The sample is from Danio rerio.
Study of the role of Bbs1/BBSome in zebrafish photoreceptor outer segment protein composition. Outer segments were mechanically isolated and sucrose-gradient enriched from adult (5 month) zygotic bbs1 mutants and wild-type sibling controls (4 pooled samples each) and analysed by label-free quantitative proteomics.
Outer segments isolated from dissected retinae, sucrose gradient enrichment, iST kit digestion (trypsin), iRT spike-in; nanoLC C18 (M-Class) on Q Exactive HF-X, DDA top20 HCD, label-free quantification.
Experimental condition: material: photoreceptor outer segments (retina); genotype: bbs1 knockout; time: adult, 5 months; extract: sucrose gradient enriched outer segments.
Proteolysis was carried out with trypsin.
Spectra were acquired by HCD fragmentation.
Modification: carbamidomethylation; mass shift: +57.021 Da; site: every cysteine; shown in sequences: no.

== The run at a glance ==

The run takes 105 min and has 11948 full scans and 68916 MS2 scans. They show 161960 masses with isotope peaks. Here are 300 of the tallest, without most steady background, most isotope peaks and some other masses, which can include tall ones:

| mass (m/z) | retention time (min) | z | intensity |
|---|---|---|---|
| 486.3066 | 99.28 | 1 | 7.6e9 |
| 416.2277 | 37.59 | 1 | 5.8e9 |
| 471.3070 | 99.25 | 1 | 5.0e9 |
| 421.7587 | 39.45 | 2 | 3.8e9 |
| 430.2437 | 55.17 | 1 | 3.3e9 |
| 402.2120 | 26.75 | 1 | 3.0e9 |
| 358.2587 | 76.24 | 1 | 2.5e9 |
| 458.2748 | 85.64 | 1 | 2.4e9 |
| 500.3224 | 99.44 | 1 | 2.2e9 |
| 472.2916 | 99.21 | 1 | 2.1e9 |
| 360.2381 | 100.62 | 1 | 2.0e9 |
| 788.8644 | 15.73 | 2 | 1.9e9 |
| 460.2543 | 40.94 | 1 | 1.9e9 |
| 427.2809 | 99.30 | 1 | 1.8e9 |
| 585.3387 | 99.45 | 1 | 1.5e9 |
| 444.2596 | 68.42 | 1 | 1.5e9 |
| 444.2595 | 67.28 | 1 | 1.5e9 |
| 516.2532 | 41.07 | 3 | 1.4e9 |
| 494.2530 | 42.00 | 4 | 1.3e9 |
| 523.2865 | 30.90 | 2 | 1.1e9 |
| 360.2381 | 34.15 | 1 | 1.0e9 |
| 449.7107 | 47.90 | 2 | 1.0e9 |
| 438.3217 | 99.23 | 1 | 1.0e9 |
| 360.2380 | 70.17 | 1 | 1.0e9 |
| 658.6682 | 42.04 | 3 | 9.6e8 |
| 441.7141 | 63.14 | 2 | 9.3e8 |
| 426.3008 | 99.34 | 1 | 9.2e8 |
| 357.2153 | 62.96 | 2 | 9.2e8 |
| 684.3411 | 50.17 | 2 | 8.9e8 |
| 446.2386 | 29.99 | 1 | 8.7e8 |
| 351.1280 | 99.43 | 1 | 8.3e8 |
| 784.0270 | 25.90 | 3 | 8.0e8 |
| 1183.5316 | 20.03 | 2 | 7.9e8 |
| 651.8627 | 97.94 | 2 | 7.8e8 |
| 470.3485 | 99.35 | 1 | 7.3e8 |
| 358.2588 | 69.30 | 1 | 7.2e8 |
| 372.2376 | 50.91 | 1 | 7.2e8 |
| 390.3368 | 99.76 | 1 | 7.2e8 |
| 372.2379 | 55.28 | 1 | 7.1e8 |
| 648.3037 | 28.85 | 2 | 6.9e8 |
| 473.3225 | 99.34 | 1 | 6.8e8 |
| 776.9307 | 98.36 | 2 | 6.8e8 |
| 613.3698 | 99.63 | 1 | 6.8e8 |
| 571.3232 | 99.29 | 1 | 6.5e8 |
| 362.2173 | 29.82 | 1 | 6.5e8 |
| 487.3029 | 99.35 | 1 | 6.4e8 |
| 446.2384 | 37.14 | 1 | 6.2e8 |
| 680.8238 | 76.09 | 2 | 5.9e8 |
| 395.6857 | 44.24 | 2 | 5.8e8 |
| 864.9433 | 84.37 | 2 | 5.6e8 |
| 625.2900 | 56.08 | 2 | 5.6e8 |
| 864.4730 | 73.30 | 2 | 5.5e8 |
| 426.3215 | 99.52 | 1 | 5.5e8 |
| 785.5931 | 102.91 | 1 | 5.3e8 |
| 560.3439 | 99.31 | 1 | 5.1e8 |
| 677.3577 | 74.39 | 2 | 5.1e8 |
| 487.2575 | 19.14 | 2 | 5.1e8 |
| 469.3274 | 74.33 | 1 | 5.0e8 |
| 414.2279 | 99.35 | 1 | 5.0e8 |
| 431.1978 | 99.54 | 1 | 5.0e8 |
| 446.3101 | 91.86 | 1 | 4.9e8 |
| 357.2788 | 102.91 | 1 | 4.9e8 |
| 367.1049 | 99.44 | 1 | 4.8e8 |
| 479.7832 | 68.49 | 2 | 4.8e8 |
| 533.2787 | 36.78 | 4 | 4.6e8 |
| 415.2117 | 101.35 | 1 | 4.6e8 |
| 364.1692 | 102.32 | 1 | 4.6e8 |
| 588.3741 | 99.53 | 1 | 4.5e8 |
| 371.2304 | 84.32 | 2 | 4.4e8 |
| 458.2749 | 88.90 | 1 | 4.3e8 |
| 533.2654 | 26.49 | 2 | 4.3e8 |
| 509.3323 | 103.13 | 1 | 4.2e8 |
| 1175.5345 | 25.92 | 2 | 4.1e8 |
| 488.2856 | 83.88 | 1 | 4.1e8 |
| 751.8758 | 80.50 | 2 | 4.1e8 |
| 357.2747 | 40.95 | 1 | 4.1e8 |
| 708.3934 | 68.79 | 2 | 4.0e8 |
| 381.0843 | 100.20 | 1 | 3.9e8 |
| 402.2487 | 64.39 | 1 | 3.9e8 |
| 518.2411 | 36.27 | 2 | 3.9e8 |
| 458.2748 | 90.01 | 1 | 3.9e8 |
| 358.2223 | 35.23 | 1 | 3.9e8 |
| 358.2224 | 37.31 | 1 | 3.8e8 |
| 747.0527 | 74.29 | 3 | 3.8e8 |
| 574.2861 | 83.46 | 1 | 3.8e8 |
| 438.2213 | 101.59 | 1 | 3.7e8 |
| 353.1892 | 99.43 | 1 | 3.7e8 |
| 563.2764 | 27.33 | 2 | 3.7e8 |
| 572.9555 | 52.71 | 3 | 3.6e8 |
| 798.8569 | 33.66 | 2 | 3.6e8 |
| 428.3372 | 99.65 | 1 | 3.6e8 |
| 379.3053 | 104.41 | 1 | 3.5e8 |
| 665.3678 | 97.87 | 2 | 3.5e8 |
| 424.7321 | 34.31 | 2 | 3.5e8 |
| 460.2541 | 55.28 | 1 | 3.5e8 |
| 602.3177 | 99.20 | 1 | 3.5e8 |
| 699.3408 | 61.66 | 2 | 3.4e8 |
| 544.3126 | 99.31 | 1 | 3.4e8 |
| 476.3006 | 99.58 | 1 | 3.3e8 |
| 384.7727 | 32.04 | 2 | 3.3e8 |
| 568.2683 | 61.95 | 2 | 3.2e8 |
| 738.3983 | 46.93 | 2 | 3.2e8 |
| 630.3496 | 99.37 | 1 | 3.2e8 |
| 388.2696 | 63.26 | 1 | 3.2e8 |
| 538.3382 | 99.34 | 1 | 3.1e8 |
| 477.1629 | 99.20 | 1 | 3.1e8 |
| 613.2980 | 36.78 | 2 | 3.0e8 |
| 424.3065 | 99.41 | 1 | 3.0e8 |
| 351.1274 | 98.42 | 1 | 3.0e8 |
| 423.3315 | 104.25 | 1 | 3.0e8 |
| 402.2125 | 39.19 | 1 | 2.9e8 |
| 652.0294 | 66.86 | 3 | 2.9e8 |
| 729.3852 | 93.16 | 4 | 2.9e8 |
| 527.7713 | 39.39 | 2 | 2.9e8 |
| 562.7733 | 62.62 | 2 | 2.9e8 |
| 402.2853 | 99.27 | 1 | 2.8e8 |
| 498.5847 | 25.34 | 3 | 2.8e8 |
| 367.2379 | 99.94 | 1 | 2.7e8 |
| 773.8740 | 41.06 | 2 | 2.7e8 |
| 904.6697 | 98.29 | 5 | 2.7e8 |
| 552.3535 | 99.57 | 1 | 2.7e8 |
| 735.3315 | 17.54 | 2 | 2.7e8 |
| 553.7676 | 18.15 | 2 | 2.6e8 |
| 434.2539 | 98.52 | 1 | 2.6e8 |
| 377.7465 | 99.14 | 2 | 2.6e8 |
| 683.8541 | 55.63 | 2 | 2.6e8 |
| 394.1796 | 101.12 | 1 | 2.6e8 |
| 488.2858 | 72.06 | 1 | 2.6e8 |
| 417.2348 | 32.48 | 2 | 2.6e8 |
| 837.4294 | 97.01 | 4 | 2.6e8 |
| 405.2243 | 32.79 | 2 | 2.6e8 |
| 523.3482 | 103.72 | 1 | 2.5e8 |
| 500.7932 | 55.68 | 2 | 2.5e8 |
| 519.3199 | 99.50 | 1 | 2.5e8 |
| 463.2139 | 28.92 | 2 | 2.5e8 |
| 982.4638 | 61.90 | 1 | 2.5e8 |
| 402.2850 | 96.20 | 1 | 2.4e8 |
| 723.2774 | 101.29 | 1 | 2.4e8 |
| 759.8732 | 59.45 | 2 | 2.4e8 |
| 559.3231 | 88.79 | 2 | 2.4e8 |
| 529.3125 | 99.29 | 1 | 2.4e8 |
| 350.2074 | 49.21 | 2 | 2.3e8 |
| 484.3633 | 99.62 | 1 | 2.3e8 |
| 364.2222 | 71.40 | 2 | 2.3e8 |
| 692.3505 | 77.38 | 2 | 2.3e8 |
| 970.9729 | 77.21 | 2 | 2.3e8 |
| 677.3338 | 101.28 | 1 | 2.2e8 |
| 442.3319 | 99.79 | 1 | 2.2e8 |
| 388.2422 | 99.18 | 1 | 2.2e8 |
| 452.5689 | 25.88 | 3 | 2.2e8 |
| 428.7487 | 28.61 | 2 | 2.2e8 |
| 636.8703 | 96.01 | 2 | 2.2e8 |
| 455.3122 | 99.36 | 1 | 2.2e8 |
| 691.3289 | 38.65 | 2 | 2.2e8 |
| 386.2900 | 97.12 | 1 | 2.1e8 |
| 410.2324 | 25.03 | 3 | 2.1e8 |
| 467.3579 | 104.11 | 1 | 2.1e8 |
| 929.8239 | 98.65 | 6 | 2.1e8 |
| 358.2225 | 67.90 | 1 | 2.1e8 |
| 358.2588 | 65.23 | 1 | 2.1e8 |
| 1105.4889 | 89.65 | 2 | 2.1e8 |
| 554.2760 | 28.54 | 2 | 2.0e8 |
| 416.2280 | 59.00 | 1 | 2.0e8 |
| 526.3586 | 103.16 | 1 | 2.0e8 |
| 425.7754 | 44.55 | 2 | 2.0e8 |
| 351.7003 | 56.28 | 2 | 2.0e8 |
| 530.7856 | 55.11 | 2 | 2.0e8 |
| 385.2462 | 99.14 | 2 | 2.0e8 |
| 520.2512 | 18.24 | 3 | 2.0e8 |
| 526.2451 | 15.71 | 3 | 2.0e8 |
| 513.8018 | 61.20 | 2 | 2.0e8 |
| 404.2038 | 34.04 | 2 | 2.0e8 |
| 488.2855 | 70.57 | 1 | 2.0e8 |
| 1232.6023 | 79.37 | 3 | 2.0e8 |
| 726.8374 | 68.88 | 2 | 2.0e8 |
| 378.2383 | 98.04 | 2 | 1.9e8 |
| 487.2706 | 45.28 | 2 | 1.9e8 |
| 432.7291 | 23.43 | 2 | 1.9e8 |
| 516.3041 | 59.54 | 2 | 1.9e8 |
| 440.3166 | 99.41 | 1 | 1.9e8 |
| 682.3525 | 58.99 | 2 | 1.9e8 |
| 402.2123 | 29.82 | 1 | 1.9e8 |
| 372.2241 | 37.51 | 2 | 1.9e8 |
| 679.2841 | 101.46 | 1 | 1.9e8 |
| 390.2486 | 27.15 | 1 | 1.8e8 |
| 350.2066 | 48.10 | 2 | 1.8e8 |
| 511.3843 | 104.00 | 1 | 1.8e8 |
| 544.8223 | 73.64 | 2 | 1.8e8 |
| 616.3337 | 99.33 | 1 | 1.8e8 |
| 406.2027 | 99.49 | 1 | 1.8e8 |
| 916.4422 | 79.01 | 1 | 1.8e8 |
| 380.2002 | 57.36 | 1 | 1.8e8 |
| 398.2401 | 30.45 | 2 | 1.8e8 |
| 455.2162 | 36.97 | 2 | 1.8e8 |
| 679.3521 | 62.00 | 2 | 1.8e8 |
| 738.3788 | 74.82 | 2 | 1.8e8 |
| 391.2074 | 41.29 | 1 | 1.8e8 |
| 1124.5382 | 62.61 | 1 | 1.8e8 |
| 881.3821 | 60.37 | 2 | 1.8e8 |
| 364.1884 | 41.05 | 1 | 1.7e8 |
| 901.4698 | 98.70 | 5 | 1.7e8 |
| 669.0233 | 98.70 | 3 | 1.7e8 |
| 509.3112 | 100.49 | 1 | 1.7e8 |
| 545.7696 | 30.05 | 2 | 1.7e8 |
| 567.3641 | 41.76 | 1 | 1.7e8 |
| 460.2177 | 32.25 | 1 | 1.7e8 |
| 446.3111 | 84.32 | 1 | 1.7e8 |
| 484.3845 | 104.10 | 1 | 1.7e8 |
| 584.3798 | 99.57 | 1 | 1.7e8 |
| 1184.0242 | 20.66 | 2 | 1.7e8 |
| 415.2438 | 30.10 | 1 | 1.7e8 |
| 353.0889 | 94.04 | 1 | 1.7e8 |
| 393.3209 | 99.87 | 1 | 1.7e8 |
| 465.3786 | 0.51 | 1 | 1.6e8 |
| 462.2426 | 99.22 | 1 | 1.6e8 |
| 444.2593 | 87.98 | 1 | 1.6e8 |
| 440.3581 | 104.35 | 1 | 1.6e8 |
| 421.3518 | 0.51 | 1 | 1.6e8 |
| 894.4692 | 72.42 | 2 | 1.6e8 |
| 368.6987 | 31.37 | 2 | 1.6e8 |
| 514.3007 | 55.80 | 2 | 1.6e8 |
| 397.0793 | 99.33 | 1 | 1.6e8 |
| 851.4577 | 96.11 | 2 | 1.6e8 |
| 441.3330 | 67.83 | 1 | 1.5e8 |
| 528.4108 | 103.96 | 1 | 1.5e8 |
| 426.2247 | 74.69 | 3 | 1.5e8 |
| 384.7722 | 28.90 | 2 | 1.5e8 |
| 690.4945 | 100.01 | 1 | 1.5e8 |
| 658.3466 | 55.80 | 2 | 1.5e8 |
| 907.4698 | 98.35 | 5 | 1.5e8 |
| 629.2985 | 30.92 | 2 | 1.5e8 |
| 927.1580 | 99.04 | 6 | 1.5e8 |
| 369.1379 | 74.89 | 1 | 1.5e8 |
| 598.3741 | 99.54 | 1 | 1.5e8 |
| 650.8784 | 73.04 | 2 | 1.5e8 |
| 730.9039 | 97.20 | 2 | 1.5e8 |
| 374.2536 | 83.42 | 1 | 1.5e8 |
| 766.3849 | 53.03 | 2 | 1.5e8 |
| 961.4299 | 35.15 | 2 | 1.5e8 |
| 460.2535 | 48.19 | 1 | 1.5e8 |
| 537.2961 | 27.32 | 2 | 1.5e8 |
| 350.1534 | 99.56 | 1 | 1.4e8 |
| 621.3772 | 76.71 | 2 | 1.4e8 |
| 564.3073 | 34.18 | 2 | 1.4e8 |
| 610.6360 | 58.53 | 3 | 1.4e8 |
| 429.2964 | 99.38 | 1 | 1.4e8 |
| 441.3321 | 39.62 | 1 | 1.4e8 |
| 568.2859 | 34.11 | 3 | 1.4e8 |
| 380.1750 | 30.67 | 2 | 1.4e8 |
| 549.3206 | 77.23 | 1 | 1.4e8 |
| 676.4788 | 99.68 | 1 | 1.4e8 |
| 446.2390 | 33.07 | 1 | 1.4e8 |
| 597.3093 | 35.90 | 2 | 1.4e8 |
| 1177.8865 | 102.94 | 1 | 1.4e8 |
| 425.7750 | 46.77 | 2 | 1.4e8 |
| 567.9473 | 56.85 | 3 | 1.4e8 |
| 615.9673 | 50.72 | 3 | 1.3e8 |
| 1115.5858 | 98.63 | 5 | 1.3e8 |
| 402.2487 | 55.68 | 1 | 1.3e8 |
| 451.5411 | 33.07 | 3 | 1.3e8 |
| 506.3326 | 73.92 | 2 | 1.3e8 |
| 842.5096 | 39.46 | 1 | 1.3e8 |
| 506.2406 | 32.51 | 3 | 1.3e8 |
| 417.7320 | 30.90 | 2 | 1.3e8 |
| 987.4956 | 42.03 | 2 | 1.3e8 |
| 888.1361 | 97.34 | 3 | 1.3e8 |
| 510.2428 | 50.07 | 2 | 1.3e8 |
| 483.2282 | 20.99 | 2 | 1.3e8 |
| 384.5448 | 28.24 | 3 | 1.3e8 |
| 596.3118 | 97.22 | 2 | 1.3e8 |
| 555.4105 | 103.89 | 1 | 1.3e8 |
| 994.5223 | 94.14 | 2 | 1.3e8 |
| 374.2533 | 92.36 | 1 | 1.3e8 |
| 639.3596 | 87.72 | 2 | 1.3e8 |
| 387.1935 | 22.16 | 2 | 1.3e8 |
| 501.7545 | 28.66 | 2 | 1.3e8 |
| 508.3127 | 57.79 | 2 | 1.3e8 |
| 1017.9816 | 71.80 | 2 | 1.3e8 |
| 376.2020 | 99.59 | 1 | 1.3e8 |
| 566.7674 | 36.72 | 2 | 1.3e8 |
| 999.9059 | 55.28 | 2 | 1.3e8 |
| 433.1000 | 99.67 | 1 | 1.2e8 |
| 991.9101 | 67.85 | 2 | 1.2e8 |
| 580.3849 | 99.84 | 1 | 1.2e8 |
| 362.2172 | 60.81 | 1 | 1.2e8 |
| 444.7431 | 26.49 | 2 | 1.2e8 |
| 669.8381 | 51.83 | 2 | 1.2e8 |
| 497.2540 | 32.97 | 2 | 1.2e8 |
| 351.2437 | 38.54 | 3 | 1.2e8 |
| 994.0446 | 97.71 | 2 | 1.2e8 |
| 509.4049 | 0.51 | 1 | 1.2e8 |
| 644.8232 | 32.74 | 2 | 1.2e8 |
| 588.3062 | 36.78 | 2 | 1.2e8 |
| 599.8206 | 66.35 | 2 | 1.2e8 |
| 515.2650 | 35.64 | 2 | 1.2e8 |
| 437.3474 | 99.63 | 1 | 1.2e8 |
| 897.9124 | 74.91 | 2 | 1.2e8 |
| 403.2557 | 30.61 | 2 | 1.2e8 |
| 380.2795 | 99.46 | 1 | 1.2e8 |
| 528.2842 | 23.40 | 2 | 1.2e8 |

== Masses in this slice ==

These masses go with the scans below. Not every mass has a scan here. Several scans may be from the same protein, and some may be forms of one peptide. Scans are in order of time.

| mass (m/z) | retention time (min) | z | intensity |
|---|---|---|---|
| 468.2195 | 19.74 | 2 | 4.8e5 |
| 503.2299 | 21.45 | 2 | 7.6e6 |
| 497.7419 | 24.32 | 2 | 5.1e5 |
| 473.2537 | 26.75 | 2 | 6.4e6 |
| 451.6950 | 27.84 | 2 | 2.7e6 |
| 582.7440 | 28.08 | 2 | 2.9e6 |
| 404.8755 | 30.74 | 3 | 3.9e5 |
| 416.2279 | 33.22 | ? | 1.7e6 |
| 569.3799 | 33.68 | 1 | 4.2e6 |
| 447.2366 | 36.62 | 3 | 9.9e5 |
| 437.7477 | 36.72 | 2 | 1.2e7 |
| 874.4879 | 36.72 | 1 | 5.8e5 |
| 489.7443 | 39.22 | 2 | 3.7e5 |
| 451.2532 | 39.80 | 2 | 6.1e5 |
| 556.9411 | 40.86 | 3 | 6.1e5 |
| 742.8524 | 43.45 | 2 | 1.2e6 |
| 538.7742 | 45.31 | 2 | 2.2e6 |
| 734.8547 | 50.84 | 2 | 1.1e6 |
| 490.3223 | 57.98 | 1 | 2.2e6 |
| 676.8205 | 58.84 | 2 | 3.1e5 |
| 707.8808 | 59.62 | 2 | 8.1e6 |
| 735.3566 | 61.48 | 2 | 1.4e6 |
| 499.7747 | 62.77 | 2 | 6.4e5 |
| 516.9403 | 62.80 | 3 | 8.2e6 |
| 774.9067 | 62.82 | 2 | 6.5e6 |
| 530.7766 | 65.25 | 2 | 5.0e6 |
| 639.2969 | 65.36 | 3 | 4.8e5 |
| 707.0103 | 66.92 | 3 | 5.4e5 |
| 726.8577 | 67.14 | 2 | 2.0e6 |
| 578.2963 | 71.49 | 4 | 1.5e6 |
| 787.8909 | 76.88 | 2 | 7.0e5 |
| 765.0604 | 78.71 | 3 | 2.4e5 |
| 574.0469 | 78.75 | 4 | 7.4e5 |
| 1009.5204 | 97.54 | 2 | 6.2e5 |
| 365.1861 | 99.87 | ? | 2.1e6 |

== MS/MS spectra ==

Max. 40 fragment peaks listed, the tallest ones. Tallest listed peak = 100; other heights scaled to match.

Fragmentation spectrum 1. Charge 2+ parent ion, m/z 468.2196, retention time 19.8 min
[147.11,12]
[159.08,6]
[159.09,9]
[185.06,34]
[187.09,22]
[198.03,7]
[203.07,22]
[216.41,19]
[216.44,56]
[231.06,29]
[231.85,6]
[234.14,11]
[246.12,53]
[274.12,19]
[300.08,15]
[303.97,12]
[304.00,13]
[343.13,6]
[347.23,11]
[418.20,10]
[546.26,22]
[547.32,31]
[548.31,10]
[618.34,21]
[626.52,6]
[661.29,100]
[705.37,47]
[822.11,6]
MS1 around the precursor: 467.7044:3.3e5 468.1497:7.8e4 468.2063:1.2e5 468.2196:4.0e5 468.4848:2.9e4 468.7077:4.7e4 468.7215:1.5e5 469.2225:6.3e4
Plausible peptides: {"DDSAAELSK": "99%"}
From: MAGUK p55 subfamily member 6b isoform X1 (pals2b, A0A8M2BHB1)
Identified fragments:
  147.11 y1
  203.07 a2
  231.06 b2
  234.14 y2
  300.08 b3-H2O
  347.23 y3
  547.32 y5
  618.34 y6
  705.37 y7

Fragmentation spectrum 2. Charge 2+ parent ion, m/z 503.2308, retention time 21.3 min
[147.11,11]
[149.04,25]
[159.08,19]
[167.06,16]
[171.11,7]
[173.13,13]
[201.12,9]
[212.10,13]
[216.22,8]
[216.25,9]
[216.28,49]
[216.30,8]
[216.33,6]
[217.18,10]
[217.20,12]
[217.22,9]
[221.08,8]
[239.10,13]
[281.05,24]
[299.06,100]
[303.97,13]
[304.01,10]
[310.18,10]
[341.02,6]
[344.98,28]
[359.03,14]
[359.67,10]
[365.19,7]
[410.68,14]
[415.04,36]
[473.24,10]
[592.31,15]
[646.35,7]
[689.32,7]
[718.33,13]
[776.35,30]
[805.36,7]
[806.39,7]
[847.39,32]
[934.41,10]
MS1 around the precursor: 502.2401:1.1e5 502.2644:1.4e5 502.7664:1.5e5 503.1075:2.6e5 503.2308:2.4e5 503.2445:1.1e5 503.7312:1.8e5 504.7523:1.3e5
Plausible peptides: {"ASASTDYYK": "99%"}
From: Pyruvate dehydrogenase E1 component subunit alpha (pdha1b, Q6DGZ9)
Identified fragments:
  147.11 y1
  159.08 b2
  212.10 b3-H2O
  310.18 y2
  473.24 y3
  689.32 y5
  776.35 y6
  847.39 y7
  934.41 y8

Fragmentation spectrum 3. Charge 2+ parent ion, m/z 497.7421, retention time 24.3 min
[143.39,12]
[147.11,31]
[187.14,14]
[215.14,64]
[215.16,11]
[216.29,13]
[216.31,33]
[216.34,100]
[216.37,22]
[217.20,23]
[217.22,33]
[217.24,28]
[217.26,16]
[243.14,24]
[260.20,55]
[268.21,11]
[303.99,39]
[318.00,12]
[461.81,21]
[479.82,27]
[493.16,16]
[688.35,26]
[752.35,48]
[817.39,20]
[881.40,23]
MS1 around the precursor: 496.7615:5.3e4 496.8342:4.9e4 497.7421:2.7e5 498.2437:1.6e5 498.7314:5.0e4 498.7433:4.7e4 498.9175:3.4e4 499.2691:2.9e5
Plausible peptides: {"LEM(ox)ETDIK": "98%"}
From: MAGUK p55 subfamily member 6b isoform X1 (pals2b, A0A8M2BHB1)
Identified fragments:
  147.11 y1
  215.14 a2
  243.14 b2
  260.20 y2
  688.35 y6-CH4SO
  752.35 y6
  817.39 y7-CH4SO
  881.40 y7

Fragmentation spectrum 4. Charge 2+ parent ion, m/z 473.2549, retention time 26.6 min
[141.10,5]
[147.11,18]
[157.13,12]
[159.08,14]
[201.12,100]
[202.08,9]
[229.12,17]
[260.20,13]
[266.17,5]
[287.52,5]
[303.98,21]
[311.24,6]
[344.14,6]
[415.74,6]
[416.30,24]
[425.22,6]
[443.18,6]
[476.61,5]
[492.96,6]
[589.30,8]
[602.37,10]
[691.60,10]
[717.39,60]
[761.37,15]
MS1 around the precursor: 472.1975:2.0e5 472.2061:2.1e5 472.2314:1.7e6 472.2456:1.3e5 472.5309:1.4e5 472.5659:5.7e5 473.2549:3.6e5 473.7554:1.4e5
Plausible peptides: {"DIDADIRK": "98%"}
From: Pyruvate dehydrogenase E1 component subunit alpha (pdha1b, Q6DGZ9)
Identified fragments:
  147.11 y1
  201.12 a2
  229.12 b2
  266.17 y4++
  344.14 b3
  415.74 y7++
  416.30 y3
  602.37 y5
  717.39 y6

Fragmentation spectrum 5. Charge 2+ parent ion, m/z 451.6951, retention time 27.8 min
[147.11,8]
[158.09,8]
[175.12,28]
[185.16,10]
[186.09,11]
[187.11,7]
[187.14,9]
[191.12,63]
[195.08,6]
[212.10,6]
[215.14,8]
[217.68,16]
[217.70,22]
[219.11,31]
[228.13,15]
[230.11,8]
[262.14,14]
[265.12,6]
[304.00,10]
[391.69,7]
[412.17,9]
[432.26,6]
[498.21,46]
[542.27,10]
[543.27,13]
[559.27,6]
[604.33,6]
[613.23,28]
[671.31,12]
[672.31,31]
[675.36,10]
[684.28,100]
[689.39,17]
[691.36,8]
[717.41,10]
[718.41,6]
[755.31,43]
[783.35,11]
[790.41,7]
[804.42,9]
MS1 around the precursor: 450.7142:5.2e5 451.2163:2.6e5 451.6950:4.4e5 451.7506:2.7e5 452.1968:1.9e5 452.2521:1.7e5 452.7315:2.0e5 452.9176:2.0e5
Plausible peptides: {"FAADYCR": "99%"}
From: Pyruvate dehydrogenase E1 component subunit alpha (pdha1b, Q6DGZ9)
Identified fragments:
  158.09 y1-NH3
  175.12 y1
  191.12 a2
  219.11 b2
  498.21 y3
  613.23 y4
  684.28 y5
  755.31 y6

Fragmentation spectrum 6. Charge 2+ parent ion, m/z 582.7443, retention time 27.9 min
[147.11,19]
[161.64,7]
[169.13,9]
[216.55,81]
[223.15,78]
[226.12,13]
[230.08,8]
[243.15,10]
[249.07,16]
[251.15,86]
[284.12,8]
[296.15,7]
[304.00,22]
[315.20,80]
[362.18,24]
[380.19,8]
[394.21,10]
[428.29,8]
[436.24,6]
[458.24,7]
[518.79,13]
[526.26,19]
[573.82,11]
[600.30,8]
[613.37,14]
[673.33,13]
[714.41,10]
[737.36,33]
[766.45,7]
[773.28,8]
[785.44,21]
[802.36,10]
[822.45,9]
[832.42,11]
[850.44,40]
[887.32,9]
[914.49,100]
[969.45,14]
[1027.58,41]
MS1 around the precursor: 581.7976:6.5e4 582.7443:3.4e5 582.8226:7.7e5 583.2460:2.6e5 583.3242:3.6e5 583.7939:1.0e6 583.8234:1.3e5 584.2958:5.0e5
Plausible peptides: {"KNPADFENDD": "90%"}
From: Cytochrome b-c1 complex subunit 8 (uqcrq, F1QEJ5)
Identified fragments:
  226.12 b2-NH3
  243.15 b2
  249.07 y2
  394.21 b4-NH3
  526.26 b5
  673.33 b6
  802.36 b7
Further peaks fit a co-eluting peptide: HLEATGQLPAK [z=2] - y1 147.11, b2 251.15, y3 315.20, b3 380.19, y4 428.29, y6 613.37, b7 737.36, y8 785.44, b8 850.44, y9 914.49

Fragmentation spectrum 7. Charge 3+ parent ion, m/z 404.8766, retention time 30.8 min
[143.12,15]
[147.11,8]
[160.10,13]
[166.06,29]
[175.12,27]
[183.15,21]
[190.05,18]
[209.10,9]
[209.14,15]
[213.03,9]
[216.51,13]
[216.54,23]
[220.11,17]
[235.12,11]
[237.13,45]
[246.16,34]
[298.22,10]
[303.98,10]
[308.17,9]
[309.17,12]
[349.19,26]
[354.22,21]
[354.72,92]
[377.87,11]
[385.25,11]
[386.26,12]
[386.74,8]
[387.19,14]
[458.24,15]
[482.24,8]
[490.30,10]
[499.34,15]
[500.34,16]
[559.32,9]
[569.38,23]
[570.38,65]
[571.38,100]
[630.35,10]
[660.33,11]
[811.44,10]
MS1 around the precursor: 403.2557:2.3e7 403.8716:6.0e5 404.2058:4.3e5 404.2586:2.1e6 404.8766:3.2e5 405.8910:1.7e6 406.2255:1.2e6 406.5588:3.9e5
Plausible peptides: {"QGM(ox)LHAGDVIR": "40%"}
From: a variant or close relative of MAGUK p55 subfamily member 6b isoform X1 (pals2b, A0A8M2BHB1), if the peptide is right
Identified fragments:
  175.12 y1
  559.32 y5
  630.35 y6

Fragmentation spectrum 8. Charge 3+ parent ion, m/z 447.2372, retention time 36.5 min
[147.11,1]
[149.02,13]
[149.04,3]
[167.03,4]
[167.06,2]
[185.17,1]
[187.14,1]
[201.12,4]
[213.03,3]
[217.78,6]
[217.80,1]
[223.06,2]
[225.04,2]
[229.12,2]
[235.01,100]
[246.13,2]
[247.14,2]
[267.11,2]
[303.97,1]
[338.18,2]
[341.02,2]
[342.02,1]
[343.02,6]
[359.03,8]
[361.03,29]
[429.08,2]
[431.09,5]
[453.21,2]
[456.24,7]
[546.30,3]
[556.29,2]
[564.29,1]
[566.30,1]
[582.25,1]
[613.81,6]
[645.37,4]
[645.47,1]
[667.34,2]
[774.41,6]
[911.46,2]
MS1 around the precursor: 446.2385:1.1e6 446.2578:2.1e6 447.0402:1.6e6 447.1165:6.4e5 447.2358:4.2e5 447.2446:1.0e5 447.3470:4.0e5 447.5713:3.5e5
Plausible peptides: {"IDSIHEVVNTGR": "99%"}
From: MAGUK p55 subfamily member 6b isoform X1 (pals2b, A0A8M2BHB1)
Identified fragments:
  201.12 a2
  229.12 b2
  456.24 y8++
  546.30 y5
  556.29 y10++
  566.30 b5
  613.81 y11++
  645.37 y6
  774.41 y7
  911.46 y8

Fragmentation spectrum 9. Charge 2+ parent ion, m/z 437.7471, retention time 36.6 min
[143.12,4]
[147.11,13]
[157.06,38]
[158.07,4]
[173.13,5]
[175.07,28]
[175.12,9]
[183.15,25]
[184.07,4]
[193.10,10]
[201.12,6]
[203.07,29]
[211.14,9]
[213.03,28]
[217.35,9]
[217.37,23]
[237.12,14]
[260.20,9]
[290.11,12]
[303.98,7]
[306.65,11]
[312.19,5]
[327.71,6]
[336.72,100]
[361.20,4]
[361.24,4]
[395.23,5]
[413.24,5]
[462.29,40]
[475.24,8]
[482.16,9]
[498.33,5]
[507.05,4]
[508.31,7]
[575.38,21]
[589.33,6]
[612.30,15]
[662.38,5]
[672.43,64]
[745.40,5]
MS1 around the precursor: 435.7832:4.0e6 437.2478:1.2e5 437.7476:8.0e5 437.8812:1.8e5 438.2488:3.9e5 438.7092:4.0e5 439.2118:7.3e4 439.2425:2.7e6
Plausible peptides: {"SDPITTLK": "99%"}
From: Pyruvate dehydrogenase E1 component subunit alpha (pdha1b, Q6DGZ9)
Identified fragments:
  147.11 y1
  175.07 a2
  183.15 internal PI-CO
  203.07 b2
  211.14 internal PI
  260.20 y2
  312.19 internal PIT
  327.71 y6-H2O++
  336.72 y6++
  361.24 y3
  413.24 internal PITT
  462.29 y4
  575.38 y5
  672.43 y6

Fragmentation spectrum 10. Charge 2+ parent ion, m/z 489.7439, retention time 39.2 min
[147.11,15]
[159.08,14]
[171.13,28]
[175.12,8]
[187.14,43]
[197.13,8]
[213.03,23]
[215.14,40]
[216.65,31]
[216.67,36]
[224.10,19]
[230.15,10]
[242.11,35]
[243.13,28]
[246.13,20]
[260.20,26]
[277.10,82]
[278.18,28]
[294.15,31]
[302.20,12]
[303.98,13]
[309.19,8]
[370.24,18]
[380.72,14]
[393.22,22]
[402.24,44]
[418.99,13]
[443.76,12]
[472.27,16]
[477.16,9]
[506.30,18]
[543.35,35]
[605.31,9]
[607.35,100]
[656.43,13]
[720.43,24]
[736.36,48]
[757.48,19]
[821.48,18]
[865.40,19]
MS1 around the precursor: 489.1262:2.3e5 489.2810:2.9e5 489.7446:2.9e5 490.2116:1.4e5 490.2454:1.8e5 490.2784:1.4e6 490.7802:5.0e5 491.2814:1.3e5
Relative to scan 3, the neutral mass is about 16.00 Da lighter. Shared peaks include that scan's b2, y1 and y2. Moved by the same mass: that scan's y6 to 736.36, y7 to 865.40.
Plausible peptides: {"LEMETDIK": "99%"}
From: MAGUK p55 subfamily member 6b isoform X1 (pals2b, A0A8M2BHB1)
Identified fragments:
  147.11 y1
  215.14 a2
  243.13 b2
  260.20 y2
  736.36 y6
  865.40 y7

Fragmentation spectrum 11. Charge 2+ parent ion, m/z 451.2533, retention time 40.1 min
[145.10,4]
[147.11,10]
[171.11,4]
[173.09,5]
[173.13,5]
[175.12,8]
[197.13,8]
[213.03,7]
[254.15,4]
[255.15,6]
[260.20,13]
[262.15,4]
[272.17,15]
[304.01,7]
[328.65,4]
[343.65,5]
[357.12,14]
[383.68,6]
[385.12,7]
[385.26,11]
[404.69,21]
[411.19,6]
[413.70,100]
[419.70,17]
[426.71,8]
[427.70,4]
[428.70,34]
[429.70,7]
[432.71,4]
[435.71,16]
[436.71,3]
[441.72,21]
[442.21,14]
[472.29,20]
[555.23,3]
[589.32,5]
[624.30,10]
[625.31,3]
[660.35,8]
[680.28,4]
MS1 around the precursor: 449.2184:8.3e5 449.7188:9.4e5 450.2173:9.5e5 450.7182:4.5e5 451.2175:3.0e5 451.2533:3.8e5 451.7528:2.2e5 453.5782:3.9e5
Plausible peptides: {"QLADVDLK": "80%"}
From: MAGUK p55 subfamily member 6b isoform X1 (pals2b, A0A8M2BHB1), if the peptide is right
Identified fragments:
  147.11 y1
  260.20 y2
  411.19 b4-NH3
  589.32 y5
  624.30 b6-H2O
  660.35 y6

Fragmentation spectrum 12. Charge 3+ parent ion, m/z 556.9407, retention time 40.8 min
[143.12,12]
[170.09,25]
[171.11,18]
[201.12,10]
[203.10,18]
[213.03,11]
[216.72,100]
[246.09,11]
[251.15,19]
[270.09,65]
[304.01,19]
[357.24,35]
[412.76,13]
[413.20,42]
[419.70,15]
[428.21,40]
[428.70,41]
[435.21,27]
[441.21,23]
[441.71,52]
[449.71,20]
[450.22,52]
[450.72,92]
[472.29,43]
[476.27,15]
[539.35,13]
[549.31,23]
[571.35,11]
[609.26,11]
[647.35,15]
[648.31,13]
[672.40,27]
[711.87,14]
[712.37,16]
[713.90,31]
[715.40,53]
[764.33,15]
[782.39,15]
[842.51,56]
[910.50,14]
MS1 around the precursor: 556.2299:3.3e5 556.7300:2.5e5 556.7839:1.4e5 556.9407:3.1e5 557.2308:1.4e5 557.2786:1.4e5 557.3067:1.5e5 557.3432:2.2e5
Plausible peptides: {"NMENVEHVPLTQEK via the M+1 peak": "65%"}
From: Proteasome subunit beta type-1 (psmb1, Q6DRF3), if the peptide is right
Identified fragments:
  246.09 b2
  476.27 y8++
  647.35 y11++
  711.87 y12++
  715.40 y6

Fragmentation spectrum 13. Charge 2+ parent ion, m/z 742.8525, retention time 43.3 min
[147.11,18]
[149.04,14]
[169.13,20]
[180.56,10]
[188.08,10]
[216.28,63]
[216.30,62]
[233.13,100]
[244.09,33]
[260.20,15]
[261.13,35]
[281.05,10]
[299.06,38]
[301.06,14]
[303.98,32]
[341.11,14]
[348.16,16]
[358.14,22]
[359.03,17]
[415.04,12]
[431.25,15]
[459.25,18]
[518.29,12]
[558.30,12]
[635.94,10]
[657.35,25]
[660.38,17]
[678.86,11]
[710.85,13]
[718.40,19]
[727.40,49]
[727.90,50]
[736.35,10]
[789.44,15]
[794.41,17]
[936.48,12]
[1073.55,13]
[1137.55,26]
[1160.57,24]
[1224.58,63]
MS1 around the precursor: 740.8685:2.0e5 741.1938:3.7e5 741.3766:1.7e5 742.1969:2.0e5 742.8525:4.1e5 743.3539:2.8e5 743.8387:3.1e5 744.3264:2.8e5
Plausible peptides: {"M(ox)ISSNM(ox)ASLEEIK": "99%"}
From: Pyruvate dehydrogenase E1 component subunit alpha (pdha1b, Q6DGZ9)
Identified fragments:
  147.11 y1
  233.13 a2
  260.20 y2
  261.13 b2
  348.16 b3
  518.29 y4
  710.85 p-CH4SO++
  718.40 y6
  789.44 y7
  936.48 y8
  1073.55 y10-CH4SO
  1137.55 y10
  1224.58 y11

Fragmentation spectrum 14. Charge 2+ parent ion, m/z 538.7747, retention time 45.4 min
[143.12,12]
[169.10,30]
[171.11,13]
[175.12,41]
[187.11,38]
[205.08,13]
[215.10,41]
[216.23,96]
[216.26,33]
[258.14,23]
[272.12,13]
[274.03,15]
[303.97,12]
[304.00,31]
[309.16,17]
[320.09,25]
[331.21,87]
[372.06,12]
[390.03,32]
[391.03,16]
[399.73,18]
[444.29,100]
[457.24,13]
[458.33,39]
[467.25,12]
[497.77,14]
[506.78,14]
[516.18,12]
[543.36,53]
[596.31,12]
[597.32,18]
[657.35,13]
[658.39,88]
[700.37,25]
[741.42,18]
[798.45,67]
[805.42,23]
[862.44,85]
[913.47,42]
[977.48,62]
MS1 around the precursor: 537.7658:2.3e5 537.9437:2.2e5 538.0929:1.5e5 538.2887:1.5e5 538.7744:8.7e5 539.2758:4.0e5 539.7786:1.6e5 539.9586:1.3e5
Plausible peptides: {"VDGM(ox)DVLGVR": "99%"}
From: Pyruvate dehydrogenase E1 component subunit alpha (pdha1b, Q6DGZ9)
Identified fragments:
  143.12 internal LG-CO
  171.11 internal LG
  175.12 y1
  187.11 a2
  215.10 b2
  272.12 b3
  320.09 internal DGM(ox)
  331.21 y3
  444.29 y4
  506.78 p-CH4SO++
  516.18 b5-H2O
  543.36 y5
  658.39 y6
  741.42 y7-CH4SO
  798.45 y8-CH4SO
  805.42 y7
  862.44 y8
  913.47 y9-CH4SO
  977.48 y9

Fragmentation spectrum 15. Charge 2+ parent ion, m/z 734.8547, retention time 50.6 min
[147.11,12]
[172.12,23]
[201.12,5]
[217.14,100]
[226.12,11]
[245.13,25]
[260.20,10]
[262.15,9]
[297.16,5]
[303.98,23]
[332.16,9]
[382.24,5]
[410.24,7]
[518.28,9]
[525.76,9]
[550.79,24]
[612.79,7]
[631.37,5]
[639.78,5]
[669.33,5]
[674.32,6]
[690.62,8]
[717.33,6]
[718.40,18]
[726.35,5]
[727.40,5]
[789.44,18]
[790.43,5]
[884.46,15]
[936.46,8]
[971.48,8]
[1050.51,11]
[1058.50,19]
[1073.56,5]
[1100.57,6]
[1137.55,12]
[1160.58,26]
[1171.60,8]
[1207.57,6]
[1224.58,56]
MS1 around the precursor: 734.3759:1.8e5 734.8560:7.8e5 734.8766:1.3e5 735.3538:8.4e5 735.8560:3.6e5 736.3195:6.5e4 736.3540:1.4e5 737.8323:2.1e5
Against scan 13, the neutral mass is about 16.00 Da lighter. Shared peaks include scan 13's y1, y2, y4, y6, y7, y8, y10 and y11. Moved by the same mass: that scan's b2 to 245.13, b3 to 332.16.
Plausible peptides: {"MISSNM(ox)ASLEEIK": "99%"}
From: Pyruvate dehydrogenase E1 component subunit alpha (pdha1b, Q6DGZ9)
Identified fragments:
  147.11 y1
  201.12 internal IS
  217.14 a2
  245.13 b2
  260.20 y2
  332.16 b3
  518.28 y4
  525.76 y9++
  612.79 y11++
  631.37 y5
  669.33 y12++
  718.40 y6
  726.35 p-NH3++
  789.44 y7
  936.46 y8
  1050.51 y9
  1137.55 y10
  1160.58 y11-CH4SO
  1207.57 y11-NH3
  1224.58 y11

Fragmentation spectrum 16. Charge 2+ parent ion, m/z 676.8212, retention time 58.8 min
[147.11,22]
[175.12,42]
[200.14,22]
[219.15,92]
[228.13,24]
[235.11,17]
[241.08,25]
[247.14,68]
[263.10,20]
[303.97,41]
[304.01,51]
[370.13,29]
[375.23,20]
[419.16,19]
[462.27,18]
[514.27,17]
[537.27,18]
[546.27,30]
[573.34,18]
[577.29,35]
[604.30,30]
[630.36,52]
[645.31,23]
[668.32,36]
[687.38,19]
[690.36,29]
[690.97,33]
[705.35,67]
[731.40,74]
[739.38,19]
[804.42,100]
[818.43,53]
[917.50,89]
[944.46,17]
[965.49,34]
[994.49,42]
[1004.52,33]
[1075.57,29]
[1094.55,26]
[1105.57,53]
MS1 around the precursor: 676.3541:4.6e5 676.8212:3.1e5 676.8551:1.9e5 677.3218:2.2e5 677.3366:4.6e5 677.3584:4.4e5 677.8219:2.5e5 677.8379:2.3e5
Plausible peptides: {"EEEFLTNDLSR": "99%"}
From: Ccdc6a protein (ccdc6a, Q7ZUC4)
Identified fragments:
  175.12 y1
  241.08 b2-H2O
  370.13 b3-H2O
  375.23 y3
  604.30 y5
  705.35 y6
  818.43 y7
  965.49 y8
  1094.55 y9
Further peaks fit a co-eluting peptide: YDGTINLDSVTR [z=2] - y4 462.27, y5 577.29, y7 804.42, y10 1075.57

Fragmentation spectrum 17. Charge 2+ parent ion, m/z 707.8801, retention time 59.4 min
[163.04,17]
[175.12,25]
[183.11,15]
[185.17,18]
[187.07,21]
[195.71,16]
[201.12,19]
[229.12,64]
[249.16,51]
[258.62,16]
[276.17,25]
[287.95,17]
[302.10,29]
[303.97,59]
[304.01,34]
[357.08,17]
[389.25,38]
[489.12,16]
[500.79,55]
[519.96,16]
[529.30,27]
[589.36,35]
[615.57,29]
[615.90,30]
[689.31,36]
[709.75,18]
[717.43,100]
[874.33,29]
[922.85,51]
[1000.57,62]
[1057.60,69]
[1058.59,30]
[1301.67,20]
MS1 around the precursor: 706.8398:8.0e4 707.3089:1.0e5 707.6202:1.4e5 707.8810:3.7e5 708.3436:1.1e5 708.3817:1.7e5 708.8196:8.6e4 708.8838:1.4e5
Plausible peptides: {"LDEGPSVQTVLTR": "99%"}
From: Pyruvate dehydrogenase E1 component subunit alpha (pdha1b, Q6DGZ9)
Identified fragments:
  175.12 y1
  187.07 internal EG
  201.12 a2
  229.12 b2
  276.17 y2
  302.10 internal DEG
  389.25 y3
  500.79 y9++
  529.30 y10++
  589.36 y5
  717.43 y6
  1000.57 y9
  1057.60 y10
  1301.67 y12

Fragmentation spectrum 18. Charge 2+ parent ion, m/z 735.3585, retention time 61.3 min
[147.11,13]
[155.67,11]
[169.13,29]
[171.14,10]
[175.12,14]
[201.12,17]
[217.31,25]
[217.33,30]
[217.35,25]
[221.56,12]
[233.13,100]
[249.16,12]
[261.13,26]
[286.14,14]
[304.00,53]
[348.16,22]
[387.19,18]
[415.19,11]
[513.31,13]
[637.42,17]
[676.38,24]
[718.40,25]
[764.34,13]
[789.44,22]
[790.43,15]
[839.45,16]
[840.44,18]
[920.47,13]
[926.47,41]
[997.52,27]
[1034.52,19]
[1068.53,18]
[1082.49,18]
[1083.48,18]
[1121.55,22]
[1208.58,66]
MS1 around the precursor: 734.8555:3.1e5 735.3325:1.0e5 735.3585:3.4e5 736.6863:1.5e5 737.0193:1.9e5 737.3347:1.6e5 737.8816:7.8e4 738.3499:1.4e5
Plausible peptides: {"M(ox)ISSNMASLEEIK via the M+1 peak": "99%"}
From: Pyruvate dehydrogenase E1 component subunit alpha (pdha1b, Q6DGZ9)
Identified fragments:
  147.11 y1
  233.13 a2
  261.13 b2
  348.16 b3
  718.40 y6
  789.44 y7
  920.47 y8
  1034.52 y9
  1121.55 y10
  1208.58 y11

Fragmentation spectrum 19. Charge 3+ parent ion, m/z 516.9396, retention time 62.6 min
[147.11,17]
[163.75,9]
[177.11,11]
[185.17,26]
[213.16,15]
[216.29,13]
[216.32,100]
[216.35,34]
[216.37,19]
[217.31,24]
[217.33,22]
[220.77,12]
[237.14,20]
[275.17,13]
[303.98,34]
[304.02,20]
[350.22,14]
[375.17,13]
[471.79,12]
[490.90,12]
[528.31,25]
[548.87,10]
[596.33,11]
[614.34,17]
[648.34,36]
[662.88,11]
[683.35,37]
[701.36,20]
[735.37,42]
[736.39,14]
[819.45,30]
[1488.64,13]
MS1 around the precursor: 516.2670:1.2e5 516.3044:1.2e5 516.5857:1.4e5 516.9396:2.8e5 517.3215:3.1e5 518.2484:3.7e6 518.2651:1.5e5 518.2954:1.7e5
Plausible peptides: {"HVITYSISPFEQK": "99%"}
From: Cytochrome b-c1 complex subunit 8 (uqcrq, F1QEJ5)
Identified fragments:
  147.11 y1
  237.14 b2
  275.17 y2
  350.22 b3
  596.33 b5-H2O
  648.34 y5
  683.35 b6-H2O
  701.36 b6
  735.37 y6

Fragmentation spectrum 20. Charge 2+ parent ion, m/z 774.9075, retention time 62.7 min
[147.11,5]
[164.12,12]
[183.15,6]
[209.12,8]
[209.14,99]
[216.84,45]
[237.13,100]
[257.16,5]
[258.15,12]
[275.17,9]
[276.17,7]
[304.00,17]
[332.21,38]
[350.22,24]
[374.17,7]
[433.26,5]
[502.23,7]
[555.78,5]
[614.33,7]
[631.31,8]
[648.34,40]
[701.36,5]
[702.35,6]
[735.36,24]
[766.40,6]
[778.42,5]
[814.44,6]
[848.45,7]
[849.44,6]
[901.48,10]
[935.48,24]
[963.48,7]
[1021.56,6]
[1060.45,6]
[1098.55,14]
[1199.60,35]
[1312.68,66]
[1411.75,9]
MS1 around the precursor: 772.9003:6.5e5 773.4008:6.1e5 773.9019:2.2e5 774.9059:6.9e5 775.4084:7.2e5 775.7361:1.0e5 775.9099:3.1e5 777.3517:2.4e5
Same neutral mass as scan 19, at another charge and at about the same time. The peaks in common include that scan's b2, b3, b6, y1, y2, y5 and y6.
Plausible peptides: {"HVITYSISPFEQK": "99%"}
From: Cytochrome b-c1 complex subunit 8 (uqcrq, F1QEJ5)
Identified fragments:
  147.11 y1
  209.14 a2
  237.13 b2
  257.16 y2-H2O
  258.15 y2-NH3
  275.17 y2
  332.21 b3-H2O
  350.22 b3
  374.17 internal PFE
  433.26 b4-H2O
  502.23 internal PFEQ
  614.33 b5
  631.31 y5-NH3
  648.34 y5
  701.36 b6
  735.36 y6
  766.40 p-NH3++
  814.44 b7
  848.45 y7
  901.48 b8
  935.48 y8
  1098.55 y9
  1199.60 y10
  1312.68 y11
  1411.75 y12

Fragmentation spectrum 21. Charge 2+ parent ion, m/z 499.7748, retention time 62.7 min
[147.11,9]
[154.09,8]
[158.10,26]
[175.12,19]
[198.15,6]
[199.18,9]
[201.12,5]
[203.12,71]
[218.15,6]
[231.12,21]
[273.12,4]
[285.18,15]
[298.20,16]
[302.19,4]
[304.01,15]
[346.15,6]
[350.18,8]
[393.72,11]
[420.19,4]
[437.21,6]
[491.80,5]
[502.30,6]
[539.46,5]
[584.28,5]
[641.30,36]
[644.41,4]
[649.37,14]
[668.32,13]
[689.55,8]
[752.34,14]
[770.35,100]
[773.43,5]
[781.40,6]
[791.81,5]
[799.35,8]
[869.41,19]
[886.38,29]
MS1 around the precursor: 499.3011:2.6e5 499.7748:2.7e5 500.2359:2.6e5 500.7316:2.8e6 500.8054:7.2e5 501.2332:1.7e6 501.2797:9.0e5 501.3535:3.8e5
Plausible peptides: {"(ac)-GLHFGNLAK": "90%"}
From: Cytochrome b-c1 complex subunit 8 (uqcrq, F1QEJ5)
Identified fragments:
  147.11 y1
  201.12 y2-NH3
  218.15 y2
  350.18 b3
  393.72 y7++
  502.30 y5
  649.37 y6
  668.32 b6
  781.40 b7

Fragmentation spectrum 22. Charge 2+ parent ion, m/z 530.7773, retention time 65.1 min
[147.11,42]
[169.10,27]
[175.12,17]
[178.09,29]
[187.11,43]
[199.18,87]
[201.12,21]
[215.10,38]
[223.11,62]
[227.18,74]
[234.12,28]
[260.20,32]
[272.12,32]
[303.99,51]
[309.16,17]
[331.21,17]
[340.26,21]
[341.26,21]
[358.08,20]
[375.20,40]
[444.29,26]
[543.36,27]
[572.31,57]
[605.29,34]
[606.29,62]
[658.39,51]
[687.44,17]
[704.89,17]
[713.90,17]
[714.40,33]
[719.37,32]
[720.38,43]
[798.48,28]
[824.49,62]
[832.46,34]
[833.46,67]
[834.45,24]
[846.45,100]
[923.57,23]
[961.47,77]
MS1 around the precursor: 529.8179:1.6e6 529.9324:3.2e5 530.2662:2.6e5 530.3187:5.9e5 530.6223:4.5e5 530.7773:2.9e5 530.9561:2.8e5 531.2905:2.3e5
Compared with scan 14, the neutral mass is about 15.99 Da lighter. Recurring here: scan 14's b2, b3, y1, y3, y4, y5 and y6. Shifted by that mass: that scan's y8 to 846.45, y9 to 961.47.
Plausible peptides: {"VDGMDVLGVR": "99%"}
From: Pyruvate dehydrogenase E1 component subunit alpha (pdha1b, Q6DGZ9)
Identified fragments:
  175.12 y1
  187.11 a2
  215.10 b2
  272.12 b3
  331.21 y3
  444.29 y4
  543.36 y5
  658.39 y6
  846.45 y8
  961.47 y9

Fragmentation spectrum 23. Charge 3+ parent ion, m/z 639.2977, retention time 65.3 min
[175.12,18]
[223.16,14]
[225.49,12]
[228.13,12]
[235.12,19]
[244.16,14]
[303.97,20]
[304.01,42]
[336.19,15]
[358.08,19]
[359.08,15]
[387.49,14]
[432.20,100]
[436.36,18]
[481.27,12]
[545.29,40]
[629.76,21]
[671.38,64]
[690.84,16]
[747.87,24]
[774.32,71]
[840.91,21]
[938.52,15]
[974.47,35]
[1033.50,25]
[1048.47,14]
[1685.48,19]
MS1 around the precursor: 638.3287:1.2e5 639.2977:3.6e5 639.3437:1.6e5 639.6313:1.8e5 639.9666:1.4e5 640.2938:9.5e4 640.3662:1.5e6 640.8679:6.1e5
Plausible peptides: {"PHFDYNPASDNLIPCR": "90%"}
From: MAGUK p55 subfamily member 6b isoform X1 (pals2b, A0A8M2BHB1)
Identified fragments:
  175.12 y1
  228.13 internal NL
  235.12 b2
  432.20 y3
  545.29 y4
  629.76 b11++
  774.32 b6
  974.47 y8

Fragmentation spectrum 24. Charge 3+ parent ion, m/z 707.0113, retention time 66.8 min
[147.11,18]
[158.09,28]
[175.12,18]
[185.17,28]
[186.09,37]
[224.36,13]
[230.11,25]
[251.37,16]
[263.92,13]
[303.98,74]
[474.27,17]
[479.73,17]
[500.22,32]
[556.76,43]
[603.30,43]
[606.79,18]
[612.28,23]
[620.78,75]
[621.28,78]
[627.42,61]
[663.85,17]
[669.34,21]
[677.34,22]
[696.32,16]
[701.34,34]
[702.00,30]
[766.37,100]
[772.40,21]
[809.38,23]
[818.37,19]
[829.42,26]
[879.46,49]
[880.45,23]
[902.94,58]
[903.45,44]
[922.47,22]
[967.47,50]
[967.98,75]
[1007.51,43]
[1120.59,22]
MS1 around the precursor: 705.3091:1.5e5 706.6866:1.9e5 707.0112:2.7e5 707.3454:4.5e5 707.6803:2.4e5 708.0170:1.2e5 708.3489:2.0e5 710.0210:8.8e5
Plausible peptides: {"NAEFDRHELQIYEEVAR": "99%"}
From: MAGUK p55 subfamily member 6b isoform X1 (pals2b, A0A8M2BHB1)
Identified fragments:
  158.09 a2
  175.12 y1
  186.09 b2
  474.27 y4
  500.22 b8++
  556.76 b9++
  603.30 y5
  612.28 b10-NH3++
  620.78 b10++
  621.28 b10++ isotope
  677.34 b11++
  701.34 p-NH3+++
  766.37 y6
  829.42 y13++
  879.46 y7
  902.94 y14++
  967.47 y15++
  967.98 y15++ isotope
  1007.51 y8
  1120.59 y9

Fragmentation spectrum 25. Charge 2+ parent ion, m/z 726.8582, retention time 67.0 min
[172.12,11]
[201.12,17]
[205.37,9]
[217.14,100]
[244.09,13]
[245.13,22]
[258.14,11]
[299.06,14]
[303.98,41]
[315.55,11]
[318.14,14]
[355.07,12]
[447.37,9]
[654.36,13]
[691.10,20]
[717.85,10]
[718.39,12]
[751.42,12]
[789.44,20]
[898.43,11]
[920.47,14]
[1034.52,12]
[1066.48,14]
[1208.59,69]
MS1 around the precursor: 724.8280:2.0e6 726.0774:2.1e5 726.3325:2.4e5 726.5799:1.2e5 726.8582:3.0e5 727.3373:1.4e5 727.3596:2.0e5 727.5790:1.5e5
Relative to scan 15, the neutral mass is about 15.99 Da lighter. The peaks in common include scan 15's b2, y6 and y7. Shifted by that mass: scan 15's y8 to 920.47, y9 to 1034.52, y11 to 1208.59.
Plausible peptides: {"MISSNMASLEEIK": "90%"}
From: Pyruvate dehydrogenase E1 component subunit alpha (pdha1b, Q6DGZ9)
Identified fragments:
  201.12 internal IS
  217.14 a2
  245.13 b2
  717.85 p-H2O++
  718.39 y6
  789.44 y7
  920.47 y8
  1034.52 y9
  1208.59 y11

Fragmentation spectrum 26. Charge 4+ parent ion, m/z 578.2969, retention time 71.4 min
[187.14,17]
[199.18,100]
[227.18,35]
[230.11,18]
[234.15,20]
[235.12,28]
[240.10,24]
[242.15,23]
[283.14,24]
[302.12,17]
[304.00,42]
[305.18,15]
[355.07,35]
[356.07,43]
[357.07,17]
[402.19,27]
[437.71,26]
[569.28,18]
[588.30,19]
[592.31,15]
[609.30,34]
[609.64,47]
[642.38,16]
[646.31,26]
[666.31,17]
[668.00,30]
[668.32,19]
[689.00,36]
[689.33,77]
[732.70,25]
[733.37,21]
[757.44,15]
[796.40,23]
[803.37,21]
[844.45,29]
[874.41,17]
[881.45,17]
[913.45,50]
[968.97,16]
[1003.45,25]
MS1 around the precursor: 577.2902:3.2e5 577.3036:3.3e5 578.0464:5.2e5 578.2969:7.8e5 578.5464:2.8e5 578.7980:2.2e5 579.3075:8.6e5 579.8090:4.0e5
Plausible peptides: {"ILQEPHFQSLLEAHDM(ox)VASK via the M+1 peak": "99%"}
From: MAGUK p55 subfamily member 6b isoform X1 (pals2b, A0A8M2BHB1)
Identified fragments:
  199.18 a2
  227.18 b2
  234.15 y2
  235.12 internal PH
  242.15 internal LQ
  305.18 y3
  402.19 y7++
  437.71 y8++
  609.30 y16+++
  609.64 y16+++ isotope
  666.31 y6
  732.70 y19+++
  796.40 y14++
  803.37 y7
  874.41 y8
  881.45 y16-CH4SO++
  913.45 y16++
  968.97 y17-H2O++
  1003.45 y9

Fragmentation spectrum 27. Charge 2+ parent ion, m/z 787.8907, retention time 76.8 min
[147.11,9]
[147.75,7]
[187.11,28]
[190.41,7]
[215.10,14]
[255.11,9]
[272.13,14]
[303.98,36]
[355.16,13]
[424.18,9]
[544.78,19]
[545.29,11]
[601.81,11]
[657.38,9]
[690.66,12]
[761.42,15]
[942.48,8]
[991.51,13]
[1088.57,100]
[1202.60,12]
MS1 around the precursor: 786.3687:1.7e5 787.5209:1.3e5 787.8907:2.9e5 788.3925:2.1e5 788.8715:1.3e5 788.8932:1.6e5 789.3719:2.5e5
Plausible peptides: {"DVGTNPTELQEMLK": "99%"}
From: MAGUK p55 subfamily member 6b isoform X1 (pals2b, A0A8M2BHB1)
Identified fragments:
  147.11 y1
  187.11 a2
  215.10 b2
  272.13 b3
  355.16 b4-H2O
  544.78 y9++
  601.81 y10++
  761.42 y6
  991.51 y8
  1088.57 y9
  1202.60 y10

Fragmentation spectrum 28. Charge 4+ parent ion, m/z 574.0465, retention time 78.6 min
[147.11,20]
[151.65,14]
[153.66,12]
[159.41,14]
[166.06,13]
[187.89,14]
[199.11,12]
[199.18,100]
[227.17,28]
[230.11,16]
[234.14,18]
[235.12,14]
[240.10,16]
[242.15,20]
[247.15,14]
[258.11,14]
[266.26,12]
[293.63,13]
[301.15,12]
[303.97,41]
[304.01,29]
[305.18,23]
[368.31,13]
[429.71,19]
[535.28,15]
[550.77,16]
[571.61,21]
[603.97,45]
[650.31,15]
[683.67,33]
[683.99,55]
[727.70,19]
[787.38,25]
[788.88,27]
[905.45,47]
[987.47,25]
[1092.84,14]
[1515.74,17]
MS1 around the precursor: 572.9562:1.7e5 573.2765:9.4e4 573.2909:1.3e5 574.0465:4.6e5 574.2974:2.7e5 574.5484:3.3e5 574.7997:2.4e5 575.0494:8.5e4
Plausible peptides: {"ILQEPHFQSLLEAHDMVASK": "99%"}
From: MAGUK p55 subfamily member 6b isoform X1 (pals2b, A0A8M2BHB1)
Identified fragments:
  147.11 y1
  199.18 a2
  227.17 b2
  230.11 internal QE-CO
  234.14 y2
  235.12 internal PH
  240.10 internal QE-H2O
  242.15 internal LQ
  258.11 internal QE
  305.18 y3
  429.71 y8++
  535.28 y5
  550.77 y10++
  571.61 y15+++
  603.97 y16+++
  650.31 y6
  787.38 y7
  905.45 y16++
  987.47 y9

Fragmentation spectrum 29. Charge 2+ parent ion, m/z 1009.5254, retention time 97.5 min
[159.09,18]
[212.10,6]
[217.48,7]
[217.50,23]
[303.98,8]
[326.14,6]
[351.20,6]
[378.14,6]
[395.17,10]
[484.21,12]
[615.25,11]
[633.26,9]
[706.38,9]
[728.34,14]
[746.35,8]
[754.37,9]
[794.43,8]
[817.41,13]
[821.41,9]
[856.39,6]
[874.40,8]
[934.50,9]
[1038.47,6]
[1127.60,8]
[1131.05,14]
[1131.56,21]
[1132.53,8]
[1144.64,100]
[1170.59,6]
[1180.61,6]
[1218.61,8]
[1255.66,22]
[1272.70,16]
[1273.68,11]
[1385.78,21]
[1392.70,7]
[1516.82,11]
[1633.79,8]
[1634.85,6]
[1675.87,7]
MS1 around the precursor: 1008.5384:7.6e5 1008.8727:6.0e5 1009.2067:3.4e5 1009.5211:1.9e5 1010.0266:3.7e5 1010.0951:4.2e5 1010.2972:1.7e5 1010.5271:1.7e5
Plausible peptides: {"AGGSASAMLQPLLDNQIGFK": "90%"}
From: Proteasome subunit beta type-1 (psmb1, Q6DRF3)
Identified fragments:
  326.14 b5-H2O
  351.20 y3
  484.21 b7-H2O
  615.25 b8-H2O
  633.26 b8
  706.38 y6
  728.34 b9-H2O
  746.35 b9
  794.43 y14++
  821.41 y7
  856.39 b10-H2O
  874.40 b10
  934.50 y8
  1127.60 y10-NH3
  1144.64 y10
  1180.61 b13-NH3
  1255.66 y11-NH3
  1272.70 y11
  1385.78 y12
  1516.82 y13

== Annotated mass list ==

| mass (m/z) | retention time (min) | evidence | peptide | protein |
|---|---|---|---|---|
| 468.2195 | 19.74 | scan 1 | DDSAAELSK | pals2b |
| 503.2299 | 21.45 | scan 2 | ASASTDYYK | pdha1b |
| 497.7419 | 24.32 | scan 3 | LEM(ox)ETDIK | pals2b |
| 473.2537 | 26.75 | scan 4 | DIDADIRK | pdha1b |
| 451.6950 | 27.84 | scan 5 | FAADYCR | pdha1b |
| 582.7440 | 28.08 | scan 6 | KNPADFENDD | uqcrq |
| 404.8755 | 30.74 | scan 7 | QGM(ox)LHAGDVIR (only a guess) | a variant or close relative of pals2b, if the peptide is right |
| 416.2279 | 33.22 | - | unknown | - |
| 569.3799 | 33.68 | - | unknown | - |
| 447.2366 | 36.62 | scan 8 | IDSIHEVVNTGR | pals2b |
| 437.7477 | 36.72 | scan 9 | SDPITTLK | pdha1b |
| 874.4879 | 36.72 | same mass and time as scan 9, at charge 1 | SDPITTLK | pdha1b |
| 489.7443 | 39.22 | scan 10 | LEMETDIK | pals2b |
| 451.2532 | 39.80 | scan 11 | QLADVDLK (uncertain) | pals2b, if the peptide is right |
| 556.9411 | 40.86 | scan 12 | NMENVEHVPLTQEK via the M+1 peak (uncertain) | psmb1, if the peptide is right |
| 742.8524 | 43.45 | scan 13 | M(ox)ISSNM(ox)ASLEEIK | pdha1b |
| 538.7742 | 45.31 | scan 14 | VDGM(ox)DVLGVR | pdha1b |
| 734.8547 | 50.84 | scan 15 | MISSNM(ox)ASLEEIK | pdha1b |
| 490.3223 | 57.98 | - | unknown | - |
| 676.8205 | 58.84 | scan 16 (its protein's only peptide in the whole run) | EEEFLTNDLSR | ccdc6a (rests on one peptide) |
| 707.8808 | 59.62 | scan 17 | LDEGPSVQTVLTR | pdha1b |
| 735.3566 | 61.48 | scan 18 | M(ox)ISSNMASLEEIK via the M+1 peak | pdha1b |
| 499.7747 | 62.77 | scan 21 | (ac)-GLHFGNLAK | uqcrq |
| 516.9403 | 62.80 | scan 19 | HVITYSISPFEQK | uqcrq |
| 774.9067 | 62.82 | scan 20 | HVITYSISPFEQK | uqcrq |
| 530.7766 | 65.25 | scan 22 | VDGMDVLGVR | pdha1b |
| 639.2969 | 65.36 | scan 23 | PHFDYNPASDNLIPCR | pals2b |
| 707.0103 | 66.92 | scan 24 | NAEFDRHELQIYEEVAR | pals2b |
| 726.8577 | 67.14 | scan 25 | MISSNMASLEEIK | pdha1b |
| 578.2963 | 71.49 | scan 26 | ILQEPHFQSLLEAHDM(ox)VASK via the M+1 peak | pals2b |
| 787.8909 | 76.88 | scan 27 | DVGTNPTELQEMLK | pals2b |
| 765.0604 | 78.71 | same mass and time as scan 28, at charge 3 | ILQEPHFQSLLEAHDMVASK | pals2b |
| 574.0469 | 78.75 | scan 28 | ILQEPHFQSLLEAHDMVASK | pals2b |
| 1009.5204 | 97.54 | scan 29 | AGGSASAMLQPLLDNQIGFK | psmb1 |
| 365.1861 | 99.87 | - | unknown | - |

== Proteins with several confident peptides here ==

- Scans 1, 3, 8, 10, 23, 24, 26, 27 and 28: 7 peptides of MAGUK p55 subfamily member 6b isoform X1 (pals2b, A0A8M2BHB1). These scans cover residues 115-143, 223-236, 263-278, 356-372, 433-440 and 459-470 of its 580 residues. Scans 7 and 11 may belong here too.
- Scans 2, 4, 5, 9, 13, 14, 15, 17, 18, 22 and 25: 7 peptides of Pyruvate dehydrogenase E1 component subunit alpha (pdha1b, Q6DGZ9). These scans cover residues 49-61, 239-247, 257-266, 271-277, 317-324 and 327-347 of its 393 residues.
- Scans 6, 19, 20 and 21: 3 peptides of Cytochrome b-c1 complex subunit 8 (uqcrq, F1QEJ5). These scans cover residues 2-10, 13-25 and 73-82 of its 82 residues.